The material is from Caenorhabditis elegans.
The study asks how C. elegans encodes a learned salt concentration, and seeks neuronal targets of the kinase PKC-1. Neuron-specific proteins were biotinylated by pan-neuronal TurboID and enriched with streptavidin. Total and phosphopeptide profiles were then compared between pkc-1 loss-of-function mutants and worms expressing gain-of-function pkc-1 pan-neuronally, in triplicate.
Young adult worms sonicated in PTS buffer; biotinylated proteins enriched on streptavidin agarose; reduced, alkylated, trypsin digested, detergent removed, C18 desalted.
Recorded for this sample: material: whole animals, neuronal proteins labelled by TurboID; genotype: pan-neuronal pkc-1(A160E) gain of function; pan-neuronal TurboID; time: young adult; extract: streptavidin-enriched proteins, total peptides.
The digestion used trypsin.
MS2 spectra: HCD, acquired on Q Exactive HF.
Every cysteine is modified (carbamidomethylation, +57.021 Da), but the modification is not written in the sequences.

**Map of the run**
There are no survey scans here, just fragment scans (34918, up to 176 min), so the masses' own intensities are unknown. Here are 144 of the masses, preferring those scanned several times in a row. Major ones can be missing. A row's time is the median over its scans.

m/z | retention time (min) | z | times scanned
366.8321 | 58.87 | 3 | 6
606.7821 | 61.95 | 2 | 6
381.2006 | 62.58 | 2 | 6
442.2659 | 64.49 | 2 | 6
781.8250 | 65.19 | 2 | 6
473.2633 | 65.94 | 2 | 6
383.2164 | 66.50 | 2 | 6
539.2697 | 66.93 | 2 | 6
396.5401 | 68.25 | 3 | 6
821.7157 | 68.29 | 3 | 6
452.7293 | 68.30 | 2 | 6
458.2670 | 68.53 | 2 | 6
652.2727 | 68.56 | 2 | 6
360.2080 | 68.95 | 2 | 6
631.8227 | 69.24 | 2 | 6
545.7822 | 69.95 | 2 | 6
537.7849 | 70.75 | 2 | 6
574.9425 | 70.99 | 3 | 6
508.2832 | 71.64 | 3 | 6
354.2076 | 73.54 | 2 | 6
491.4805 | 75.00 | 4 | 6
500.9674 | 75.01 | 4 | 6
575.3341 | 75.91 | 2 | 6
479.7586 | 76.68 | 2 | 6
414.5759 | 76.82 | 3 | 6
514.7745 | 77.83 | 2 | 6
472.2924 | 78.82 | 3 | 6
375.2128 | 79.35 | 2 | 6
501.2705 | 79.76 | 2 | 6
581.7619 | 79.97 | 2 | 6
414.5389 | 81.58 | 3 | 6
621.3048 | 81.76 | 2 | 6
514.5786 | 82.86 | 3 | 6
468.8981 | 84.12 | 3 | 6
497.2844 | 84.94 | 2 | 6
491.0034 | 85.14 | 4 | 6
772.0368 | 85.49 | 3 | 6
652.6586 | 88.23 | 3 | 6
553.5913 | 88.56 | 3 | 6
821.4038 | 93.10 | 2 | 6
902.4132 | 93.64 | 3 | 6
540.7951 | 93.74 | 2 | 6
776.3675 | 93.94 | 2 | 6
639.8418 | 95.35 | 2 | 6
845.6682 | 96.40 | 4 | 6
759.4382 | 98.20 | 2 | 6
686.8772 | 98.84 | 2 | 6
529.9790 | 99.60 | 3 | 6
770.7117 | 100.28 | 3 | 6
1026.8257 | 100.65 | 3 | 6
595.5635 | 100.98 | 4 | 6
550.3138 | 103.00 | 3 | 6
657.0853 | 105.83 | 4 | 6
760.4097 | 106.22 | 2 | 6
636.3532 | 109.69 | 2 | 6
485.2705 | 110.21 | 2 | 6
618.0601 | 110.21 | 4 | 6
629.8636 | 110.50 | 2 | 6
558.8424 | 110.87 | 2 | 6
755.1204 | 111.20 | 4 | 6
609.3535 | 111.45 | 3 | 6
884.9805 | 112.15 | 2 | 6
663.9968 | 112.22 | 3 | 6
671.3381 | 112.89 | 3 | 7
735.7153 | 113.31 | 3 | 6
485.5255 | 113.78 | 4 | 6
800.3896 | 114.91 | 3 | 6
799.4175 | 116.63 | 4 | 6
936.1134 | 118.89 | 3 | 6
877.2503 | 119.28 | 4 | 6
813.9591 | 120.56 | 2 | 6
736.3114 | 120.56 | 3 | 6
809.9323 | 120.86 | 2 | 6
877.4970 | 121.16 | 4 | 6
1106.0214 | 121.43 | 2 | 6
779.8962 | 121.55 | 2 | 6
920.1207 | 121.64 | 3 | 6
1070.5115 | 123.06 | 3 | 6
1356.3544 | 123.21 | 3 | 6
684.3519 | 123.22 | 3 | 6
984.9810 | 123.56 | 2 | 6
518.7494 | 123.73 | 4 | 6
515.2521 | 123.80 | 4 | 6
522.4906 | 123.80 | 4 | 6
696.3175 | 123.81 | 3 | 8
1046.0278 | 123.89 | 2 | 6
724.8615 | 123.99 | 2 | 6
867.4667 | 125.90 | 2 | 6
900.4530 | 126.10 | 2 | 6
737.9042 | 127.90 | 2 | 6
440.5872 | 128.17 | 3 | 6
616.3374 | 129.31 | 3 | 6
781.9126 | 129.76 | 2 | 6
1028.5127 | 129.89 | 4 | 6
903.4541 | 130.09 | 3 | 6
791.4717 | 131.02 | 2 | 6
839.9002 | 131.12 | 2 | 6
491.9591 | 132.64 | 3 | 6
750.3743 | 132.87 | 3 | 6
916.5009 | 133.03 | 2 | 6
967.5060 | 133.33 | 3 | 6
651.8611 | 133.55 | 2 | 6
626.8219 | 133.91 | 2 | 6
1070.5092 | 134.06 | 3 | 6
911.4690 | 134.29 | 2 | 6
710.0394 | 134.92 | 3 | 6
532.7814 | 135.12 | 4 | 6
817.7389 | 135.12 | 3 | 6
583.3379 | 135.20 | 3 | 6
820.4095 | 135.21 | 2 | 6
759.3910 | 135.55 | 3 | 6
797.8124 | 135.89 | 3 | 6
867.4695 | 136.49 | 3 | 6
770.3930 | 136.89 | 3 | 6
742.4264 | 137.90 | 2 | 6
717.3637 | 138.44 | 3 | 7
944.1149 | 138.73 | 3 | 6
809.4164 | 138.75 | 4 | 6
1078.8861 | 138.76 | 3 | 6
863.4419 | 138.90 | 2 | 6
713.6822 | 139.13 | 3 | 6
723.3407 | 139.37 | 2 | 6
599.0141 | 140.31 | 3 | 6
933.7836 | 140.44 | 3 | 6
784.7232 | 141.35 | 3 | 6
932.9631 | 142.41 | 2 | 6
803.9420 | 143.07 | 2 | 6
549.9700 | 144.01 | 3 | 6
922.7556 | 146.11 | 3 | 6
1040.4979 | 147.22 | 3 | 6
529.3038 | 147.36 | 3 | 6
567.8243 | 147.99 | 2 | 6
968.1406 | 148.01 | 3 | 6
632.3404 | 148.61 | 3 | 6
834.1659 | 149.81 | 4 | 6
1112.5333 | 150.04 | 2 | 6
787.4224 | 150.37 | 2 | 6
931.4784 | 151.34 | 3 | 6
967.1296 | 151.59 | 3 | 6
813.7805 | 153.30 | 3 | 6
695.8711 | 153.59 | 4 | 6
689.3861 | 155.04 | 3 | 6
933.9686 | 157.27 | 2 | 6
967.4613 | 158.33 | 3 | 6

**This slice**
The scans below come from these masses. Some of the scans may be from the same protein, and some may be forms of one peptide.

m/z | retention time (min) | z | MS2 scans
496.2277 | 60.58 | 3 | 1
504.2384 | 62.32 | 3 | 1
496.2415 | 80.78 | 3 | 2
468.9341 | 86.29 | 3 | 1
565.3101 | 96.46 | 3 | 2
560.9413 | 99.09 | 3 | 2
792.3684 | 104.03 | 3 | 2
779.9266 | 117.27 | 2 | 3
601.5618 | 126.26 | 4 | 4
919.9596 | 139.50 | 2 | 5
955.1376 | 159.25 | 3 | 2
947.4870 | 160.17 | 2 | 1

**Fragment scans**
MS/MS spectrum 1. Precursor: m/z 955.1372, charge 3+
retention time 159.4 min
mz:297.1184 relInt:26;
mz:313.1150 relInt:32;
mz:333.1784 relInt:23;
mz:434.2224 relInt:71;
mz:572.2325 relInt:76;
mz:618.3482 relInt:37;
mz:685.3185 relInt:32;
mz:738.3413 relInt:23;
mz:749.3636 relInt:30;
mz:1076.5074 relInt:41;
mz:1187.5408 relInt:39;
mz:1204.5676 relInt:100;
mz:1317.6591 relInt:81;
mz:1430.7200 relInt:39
Proposed sequence: [+42.0106]-ASNQELACVYAALILQDDEVAITGEK
Probability: 90%
From: Large ribosomal subunit protein P1 (rplp-1, P91913)
Assigned peaks: 297.1184 is b3-H2O, 333.1784 is y3, 434.2224 is y4, 572.2325 is b5, 618.3482 is y6, 685.3185 is b6, 738.3413 is b7-H2O, 1076.5074 is y10, 1187.5408 is y11-NH3, 1204.5676 is y11, 1317.6591 is y12, 1430.7200 is y13

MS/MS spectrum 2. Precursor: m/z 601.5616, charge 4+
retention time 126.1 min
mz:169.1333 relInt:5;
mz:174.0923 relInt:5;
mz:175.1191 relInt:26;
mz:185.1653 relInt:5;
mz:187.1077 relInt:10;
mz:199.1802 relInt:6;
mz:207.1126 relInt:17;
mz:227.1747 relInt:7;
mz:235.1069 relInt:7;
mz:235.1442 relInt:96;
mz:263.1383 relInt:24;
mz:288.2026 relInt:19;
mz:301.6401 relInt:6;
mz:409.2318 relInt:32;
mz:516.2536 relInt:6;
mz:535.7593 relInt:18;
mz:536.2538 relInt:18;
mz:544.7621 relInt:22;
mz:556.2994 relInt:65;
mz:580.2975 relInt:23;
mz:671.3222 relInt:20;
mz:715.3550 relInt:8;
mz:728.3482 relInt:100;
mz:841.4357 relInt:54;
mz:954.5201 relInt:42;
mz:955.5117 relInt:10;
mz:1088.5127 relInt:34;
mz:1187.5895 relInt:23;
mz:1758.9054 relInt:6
Proposed sequence: VYPGYFHITTNGVLLGDFPHR
Probability: 90%
From: Galectin (lec-9, G5EC10)
Assigned peaks: 175.1191 is y1, 199.1802 is int. LL-CO, 227.1747 is int. LL, 235.1442 is a2, 263.1383 is b2, 409.2318 is y3, 556.2994 is y4, 671.3222 is y5, 715.3550 is int. PGYFHI, 728.3482 is y6, 841.4357 is y7, 954.5201 is y8

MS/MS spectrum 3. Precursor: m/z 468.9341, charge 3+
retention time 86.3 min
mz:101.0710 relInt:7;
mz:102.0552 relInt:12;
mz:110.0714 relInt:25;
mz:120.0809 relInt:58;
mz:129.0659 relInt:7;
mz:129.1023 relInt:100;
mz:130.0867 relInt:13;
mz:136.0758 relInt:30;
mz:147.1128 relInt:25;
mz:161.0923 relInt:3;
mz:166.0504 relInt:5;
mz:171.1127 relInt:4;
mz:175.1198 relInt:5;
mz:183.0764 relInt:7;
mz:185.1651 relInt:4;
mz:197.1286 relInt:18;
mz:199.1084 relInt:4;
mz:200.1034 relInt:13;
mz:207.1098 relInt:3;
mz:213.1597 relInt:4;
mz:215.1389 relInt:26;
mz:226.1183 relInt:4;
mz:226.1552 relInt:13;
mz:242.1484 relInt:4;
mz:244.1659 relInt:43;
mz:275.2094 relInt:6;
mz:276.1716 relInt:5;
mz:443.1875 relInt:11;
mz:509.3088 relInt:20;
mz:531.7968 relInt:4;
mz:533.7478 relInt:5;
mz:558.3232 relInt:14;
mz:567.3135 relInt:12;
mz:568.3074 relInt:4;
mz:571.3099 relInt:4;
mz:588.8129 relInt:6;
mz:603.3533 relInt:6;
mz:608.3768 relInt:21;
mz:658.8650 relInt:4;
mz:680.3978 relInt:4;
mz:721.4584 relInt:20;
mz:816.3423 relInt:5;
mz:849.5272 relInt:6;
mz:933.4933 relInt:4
Proposed sequence: AQENLQLVSFKK
Probability: 99%
From: Nop domain-containing protein (nol-58, O45012)
Assigned peaks: 101.0710 is Imm-Q, 102.0552 is Imm-E, 120.0809 is Imm-F, 129.1023 is y1-H2O, 130.0867 is y1-NH3, 147.1128 is y1, 183.0764 is b2-NH3, 200.1034 is b2, 275.2094 is y2, 443.1875 is b4, 509.3088 is y4, 603.3533 is y10^2, 608.3768 is y5, 658.8650 is y11-NH3^2, 721.4584 is y6, 849.5272 is y7

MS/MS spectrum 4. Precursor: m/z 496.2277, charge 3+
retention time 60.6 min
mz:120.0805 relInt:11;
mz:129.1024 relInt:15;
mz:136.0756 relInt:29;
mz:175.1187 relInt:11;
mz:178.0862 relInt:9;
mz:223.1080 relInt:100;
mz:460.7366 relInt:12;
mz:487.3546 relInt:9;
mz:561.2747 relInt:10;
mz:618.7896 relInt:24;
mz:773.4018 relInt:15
Proposed sequence: SYDGGSFGGQNNKR
Probability: 90%
From: Probable H/ACA ribonucleoprotein complex subunit 1-like protein (garr-1, Q9TYK1)
Assigned peaks: 120.0805 is Imm-F, 136.0756 is Imm-Y, 175.1187 is y1, 223.1080 is a2, 460.7366 is y8^2, 561.2747 is y11^2, 618.7896 is y12^2, 773.4018 is y7

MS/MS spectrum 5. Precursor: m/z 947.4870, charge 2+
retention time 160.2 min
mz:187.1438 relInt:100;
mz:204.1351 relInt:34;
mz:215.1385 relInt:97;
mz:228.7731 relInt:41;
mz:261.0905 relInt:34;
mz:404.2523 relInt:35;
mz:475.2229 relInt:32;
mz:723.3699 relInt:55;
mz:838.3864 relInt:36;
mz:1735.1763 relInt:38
Proposed sequence: TLMELLNQLDGFDSLGK
Probability: 90%
From: Probable 26S proteasome regulatory subunit 10B (rpt-4, O17071)
Assigned peaks: 187.1438 is a2, 204.1351 is y2, 215.1385 is b2, 261.0905 is int. ME, 404.2523 is y4, 475.2229 is b4, 723.3699 is y7

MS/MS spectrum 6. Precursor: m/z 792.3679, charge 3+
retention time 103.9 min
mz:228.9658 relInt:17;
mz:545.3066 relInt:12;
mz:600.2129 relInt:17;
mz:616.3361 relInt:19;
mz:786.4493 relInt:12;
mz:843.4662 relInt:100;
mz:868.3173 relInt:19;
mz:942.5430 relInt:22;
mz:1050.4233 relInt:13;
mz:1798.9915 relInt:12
Proposed sequence: MSHEDPGNISYSDVGGLAEQIR
Probability: 90%
From: Probable 26S proteasome regulatory subunit 10B (rpt-4, O17071)
Assigned peaks: 545.3066 is y4, 600.2129 is b5, 616.3361 is y5, 786.4493 is y7, 843.4662 is y8, 868.3173 is b8, 942.5430 is y9, 1050.4233 is b10-H2O

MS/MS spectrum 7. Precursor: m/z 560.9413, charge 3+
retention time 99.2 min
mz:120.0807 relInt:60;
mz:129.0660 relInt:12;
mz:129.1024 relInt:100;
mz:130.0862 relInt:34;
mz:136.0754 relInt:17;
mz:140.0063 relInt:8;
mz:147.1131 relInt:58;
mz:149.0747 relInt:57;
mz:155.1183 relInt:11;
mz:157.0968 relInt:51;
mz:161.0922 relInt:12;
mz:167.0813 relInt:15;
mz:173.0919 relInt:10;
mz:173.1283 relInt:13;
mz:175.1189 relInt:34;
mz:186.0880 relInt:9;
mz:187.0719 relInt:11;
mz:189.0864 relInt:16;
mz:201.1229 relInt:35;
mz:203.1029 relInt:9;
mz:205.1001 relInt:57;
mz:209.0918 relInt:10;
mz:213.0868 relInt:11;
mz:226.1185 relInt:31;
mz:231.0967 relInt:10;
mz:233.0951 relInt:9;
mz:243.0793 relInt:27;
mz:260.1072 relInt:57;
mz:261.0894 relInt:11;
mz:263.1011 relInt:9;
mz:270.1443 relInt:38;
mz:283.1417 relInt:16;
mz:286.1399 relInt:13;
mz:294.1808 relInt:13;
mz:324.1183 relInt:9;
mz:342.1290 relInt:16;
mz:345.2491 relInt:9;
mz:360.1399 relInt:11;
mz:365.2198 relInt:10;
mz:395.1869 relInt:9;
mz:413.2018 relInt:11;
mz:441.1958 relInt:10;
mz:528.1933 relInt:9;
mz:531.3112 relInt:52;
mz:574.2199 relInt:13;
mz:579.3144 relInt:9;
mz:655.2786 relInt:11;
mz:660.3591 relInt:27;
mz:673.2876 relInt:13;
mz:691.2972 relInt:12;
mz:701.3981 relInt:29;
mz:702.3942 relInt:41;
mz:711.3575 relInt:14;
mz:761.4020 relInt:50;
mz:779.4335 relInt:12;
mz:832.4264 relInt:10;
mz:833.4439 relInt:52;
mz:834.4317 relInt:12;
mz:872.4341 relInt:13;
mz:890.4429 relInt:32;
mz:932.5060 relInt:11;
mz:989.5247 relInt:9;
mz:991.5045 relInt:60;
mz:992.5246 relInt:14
Proposed sequence: MQMGNKPDSLVDAFK
Probability: 98%
From: Protein PAT1 homolog 1 (patr-1, Q20374)
Assigned peaks: 120.0807 is Imm-F, 129.1024 is y1-H2O, 130.0862 is y1-NH3, 147.1131 is y1, 243.0793 is b2-NH3, 260.1072 is b2, 286.1399 is int. VDA, 294.1808 is y2, 365.2198 is y3, 413.2018 is int. PDSL, 579.3144 is y5, 673.2876 is b6-NH3, 711.3575 is y13^2, 779.4335 is y7, 991.5045 is y9
Probably mixed in: TMEETVVETEGEVVK/3 at m/z 560.61, with 233.0951 is b2, 345.2491 is y3, 531.3112 is y5, 660.3591 is y6, 691.2972 is b6, 761.4020 is y7, 890.4429 is y8

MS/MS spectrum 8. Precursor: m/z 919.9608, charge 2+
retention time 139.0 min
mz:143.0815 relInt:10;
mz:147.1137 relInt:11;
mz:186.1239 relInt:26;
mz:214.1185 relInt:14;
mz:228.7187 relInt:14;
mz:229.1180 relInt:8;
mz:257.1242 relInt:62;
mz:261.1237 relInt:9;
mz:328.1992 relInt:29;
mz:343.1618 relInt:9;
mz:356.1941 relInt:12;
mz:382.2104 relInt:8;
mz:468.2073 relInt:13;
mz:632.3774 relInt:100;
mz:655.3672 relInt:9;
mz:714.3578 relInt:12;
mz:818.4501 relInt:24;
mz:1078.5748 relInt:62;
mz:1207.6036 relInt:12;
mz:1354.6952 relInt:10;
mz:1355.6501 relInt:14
Proposed sequence: AANVEFEPYWPGLFAK
Probability: 99%
From: Large ribosomal subunit protein P1 (rplp-1, P91913)
Assigned peaks: 143.0815 is b2, 147.1137 is y1, 186.1239 is int. NV-CO, 214.1185 is int. NV, 229.1180 is int. VE, 257.1242 is b3, 261.1237 is int. PY, 328.1992 is a4, 343.1618 is int. NVE, 356.1941 is b4, 468.2073 is b5-NH3, 632.3774 is y6, 714.3578 is int. PYWPGL, 818.4501 is y7, 1078.5748 is y9, 1207.6036 is y10, 1354.6952 is y11

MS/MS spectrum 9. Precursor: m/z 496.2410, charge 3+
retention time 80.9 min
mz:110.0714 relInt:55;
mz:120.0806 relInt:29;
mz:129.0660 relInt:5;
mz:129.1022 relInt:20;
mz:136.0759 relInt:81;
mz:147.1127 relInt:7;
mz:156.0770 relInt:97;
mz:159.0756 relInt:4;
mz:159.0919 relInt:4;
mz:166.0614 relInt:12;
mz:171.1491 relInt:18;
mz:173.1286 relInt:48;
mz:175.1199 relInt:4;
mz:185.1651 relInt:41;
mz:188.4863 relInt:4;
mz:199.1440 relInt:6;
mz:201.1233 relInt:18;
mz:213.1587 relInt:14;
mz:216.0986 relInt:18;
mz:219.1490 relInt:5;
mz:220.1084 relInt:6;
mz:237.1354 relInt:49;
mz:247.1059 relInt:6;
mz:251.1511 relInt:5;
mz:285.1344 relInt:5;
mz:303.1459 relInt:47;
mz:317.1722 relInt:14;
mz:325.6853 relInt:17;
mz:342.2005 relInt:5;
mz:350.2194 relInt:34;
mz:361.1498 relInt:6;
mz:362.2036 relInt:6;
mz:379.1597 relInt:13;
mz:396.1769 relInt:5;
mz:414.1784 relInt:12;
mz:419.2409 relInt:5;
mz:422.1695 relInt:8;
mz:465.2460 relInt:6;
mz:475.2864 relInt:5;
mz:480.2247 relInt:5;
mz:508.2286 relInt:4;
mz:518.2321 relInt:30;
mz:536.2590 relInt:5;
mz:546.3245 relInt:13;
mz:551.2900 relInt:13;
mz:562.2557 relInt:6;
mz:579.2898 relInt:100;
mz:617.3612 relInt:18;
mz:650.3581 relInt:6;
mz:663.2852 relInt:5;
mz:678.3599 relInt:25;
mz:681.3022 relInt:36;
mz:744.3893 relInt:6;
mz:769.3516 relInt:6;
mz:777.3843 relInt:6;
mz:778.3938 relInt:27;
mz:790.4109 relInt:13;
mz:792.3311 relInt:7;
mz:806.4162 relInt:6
Proposed sequence: VHIN[+0.9840]NVQYSQFH
Probability: 80%
Lower-ranked matches: VHINN[+0.9840]VQYSQFH, 20%
Same sequence; the site is what is uncertain.
From: Galectin (lec-9, G5EC10)
Assigned peaks (best match): 110.0714 is Imm-H, 120.0806 is Imm-F, 136.0759 is Imm-Y, 156.0770 is y1, 216.0986 is int. SQ, 237.1354 is b2, 251.1511 is int. HI, 285.1344 is y2-H2O, 303.1459 is y2, 350.2194 is b3, 361.1498 is int. QYS-H2O, 379.1597 is int. QYS, 396.1769 is y6-H2O^2, 414.1784 is y3-NH3, 465.2460 is b4, 480.2247 is int. HIN[+0.9840]N, 518.2321 is y4, 579.2898 is b5, 663.2852 is y5-H2O, 678.3599 is b6, 681.3022 is y5, 792.3311 is y6-NH3, 806.4162 is b7

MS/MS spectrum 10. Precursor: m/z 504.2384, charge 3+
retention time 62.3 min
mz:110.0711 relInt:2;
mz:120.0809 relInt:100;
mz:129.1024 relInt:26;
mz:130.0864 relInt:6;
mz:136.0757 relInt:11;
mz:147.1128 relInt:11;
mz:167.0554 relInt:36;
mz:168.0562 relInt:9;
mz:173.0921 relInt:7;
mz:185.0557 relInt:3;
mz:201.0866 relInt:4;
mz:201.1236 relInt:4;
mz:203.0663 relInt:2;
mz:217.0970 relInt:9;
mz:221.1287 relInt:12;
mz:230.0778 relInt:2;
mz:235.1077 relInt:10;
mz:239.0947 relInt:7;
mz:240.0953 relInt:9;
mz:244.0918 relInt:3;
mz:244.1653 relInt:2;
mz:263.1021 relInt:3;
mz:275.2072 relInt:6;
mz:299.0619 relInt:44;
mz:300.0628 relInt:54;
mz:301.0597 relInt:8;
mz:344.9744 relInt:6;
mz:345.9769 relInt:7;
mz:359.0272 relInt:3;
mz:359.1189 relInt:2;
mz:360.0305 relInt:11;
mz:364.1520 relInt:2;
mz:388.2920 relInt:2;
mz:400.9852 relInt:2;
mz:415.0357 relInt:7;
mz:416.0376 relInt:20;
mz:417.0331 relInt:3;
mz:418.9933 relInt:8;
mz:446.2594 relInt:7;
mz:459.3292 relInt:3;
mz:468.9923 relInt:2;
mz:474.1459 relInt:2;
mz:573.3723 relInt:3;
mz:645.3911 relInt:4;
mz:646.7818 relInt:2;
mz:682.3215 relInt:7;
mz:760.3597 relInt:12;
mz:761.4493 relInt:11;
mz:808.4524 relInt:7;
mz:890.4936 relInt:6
Proposed sequence: FDDNEESTNAIKK
Probability: 99%
From: Nop domain-containing protein (nol-58, O45012)
Assigned peaks: 120.0809 is Imm-F, 129.1024 is y1-H2O, 130.0864 is y1-NH3, 147.1128 is y1, 235.1077 is a2, 263.1021 is b2, 275.2072 is y2, 359.1189 is int. DNE, 388.2920 is y3, 459.3292 is y4, 474.1459 is int. DDNE, 573.3723 is y5, 682.3215 is y12^2, 761.4493 is y7, 890.4936 is y8

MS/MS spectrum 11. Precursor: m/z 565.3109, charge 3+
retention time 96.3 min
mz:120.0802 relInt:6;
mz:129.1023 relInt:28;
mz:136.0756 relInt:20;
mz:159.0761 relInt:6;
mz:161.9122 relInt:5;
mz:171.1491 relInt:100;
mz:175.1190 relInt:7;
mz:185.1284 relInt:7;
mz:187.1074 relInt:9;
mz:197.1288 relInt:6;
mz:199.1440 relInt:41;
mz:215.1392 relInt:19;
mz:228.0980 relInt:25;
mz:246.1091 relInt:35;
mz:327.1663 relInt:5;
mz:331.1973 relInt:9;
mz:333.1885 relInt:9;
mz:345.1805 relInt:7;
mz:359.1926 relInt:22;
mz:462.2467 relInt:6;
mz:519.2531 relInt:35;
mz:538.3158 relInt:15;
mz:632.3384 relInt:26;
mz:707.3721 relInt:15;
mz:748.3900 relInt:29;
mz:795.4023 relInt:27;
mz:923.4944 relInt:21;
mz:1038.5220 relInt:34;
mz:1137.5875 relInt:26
Proposed sequence: VVSSAIVDKYIGESAR
Probability: 99%
From: Probable 26S proteasome regulatory subunit 10B (rpt-4, O17071)
Assigned peaks: 136.0756 is Imm-Y, 159.0761 is int. SA, 171.1491 is a2, 175.1190 is y1, 185.1284 is int. AI, 187.1074 is int. VS, 199.1440 is b2, 228.0980 is int. SSA-H2O, 246.1091 is int. SSA, 333.1885 is y3, 359.1926 is int. SSAI, 462.2467 is y8^2, 519.2531 is y5, 632.3384 is y6, 748.3900 is y14^2, 795.4023 is y7, 923.4944 is y8, 1038.5220 is y9, 1137.5875 is y10

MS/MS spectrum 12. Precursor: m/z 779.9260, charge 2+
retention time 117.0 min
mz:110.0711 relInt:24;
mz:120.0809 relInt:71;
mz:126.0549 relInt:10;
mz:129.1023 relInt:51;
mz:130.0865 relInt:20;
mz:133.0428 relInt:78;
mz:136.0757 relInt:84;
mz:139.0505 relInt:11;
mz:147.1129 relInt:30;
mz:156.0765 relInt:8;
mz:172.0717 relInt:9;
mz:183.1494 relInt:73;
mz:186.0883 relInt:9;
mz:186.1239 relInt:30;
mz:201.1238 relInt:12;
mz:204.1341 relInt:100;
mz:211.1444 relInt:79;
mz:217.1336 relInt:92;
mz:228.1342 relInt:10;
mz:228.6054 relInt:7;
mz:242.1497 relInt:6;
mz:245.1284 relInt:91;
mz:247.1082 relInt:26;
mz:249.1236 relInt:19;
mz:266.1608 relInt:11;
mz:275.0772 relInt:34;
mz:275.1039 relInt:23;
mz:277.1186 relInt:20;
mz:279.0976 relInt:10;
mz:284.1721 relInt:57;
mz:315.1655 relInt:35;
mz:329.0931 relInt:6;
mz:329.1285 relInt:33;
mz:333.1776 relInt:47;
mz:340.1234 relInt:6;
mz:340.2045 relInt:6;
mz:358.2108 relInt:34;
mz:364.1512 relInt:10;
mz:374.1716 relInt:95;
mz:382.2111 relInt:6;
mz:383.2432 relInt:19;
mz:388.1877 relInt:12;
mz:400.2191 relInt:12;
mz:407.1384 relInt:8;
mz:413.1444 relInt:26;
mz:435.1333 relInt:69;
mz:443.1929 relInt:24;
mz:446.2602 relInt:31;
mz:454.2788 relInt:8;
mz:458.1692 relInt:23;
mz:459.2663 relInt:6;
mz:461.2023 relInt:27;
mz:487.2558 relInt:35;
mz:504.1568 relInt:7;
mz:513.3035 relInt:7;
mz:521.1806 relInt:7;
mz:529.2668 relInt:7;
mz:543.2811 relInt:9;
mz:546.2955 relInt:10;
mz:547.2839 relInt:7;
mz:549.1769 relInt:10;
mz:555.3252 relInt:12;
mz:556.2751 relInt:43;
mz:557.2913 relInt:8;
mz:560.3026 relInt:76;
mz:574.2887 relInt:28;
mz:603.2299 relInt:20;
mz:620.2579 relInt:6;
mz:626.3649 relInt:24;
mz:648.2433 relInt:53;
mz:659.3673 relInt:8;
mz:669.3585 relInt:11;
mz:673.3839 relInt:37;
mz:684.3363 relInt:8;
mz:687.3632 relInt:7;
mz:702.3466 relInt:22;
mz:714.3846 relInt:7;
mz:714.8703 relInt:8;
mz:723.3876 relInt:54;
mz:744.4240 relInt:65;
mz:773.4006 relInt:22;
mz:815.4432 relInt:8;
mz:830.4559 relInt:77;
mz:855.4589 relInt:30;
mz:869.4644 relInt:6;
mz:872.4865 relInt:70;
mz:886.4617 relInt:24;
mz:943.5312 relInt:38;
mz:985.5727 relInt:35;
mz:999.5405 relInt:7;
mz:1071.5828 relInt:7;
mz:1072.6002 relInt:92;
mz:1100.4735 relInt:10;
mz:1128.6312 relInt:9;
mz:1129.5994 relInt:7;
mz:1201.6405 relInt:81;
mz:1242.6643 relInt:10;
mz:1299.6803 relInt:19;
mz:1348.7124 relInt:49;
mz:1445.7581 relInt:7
Proposed sequence: LPFESIQAINLEGK
Probability: 99%
From: Galectin (lec-9, G5EC10)
Assigned peaks: 120.0809 is Imm-F, 129.1023 is y1-H2O, 130.0865 is y1-NH3, 147.1129 is y1, 183.1494 is a2, 186.1239 is y2-H2O, 201.1238 is int. SI, 204.1341 is y2, 211.1444 is b2, 217.1336 is int. PF-CO, 228.1342 is int. IN, 242.1497 is int. IQ, 245.1284 is int. PF, 249.1236 is int. FE-CO, 277.1186 is int. FE, 315.1655 is y3-H2O, 333.1776 is y3, 340.2045 is b3-H2O, 358.2108 is b3, 364.1512 is int. FES, 374.1716 is int. PFE, 400.2191 is int. SIQA, 446.2602 is y4, 461.2023 is int. PFES, 487.2558 is b4, 543.2811 is y5-NH3, 546.2955 is a5, 556.2751 is b5-H2O, 560.3026 is y5, 574.2887 is b5, 669.3585 is b6-H2O, 673.3839 is y6, 687.3632 is b6, 702.3466 is int. PFESIQ, 714.3846 is y13-H2O^2, 714.8703 is y13-NH3^2, 723.3876 is y13^2, 744.4240 is y7, 815.4432 is b7, 855.4589 is y8-NH3, 872.4865 is y8, 886.4617 is b8, 985.5727 is y9, 999.5405 is b9, 1072.6002 is y10, 1201.6405 is y11, 1348.7124 is y12, 1445.7581 is y13

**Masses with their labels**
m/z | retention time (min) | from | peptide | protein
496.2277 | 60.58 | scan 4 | SYDGGSFGGQNNKR | garr-1
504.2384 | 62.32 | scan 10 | FDDNEESTNAIKK | nol-58
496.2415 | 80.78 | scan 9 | VHIN[+0.9840]NVQYSQFH (site uncertain) | lec-9
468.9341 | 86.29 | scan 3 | AQENLQLVSFKK | nol-58
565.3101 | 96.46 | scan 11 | VVSSAIVDKYIGESAR | rpt-4
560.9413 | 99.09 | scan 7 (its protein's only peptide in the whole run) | MQMGNKPDSLVDAFK | patr-1 (rests on one peptide)
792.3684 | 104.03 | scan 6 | MSHEDPGNISYSDVGGLAEQIR | rpt-4
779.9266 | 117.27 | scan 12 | LPFESIQAINLEGK | lec-9
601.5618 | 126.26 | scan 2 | VYPGYFHITTNGVLLGDFPHR | lec-9
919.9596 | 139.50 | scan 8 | AANVEFEPYWPGLFAK | rplp-1
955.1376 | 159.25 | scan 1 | [+42.0106]-ASNQELACVYAALILQDDEVAITGEK | rplp-1
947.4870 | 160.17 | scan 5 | TLMELLNQLDGFDSLGK | rpt-4

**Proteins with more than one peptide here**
- Scans 1 and 8: 2 peptides of Large ribosomal subunit protein P1 (rplp-1, P91913). These scans cover residues 2-27 and 34-49 of its 111 residues.
- Scans 2, 9 and 12: 3 peptides of Galectin (lec-9, G5EC10). These scans cover residues 94-140 of its 140 residues.
- Scans 3 and 10: 2 peptides of Nop domain-containing protein (nol-58, O45012). These scans cover residues 38-49 and 440-452 of its 487 residues.
- Scans 5, 6 and 11: 3 peptides of Probable 26S proteasome regulatory subunit 10B (rpt-4, O17071). These scans cover residues 139-160, 215-230 and 273-289 of its 406 residues.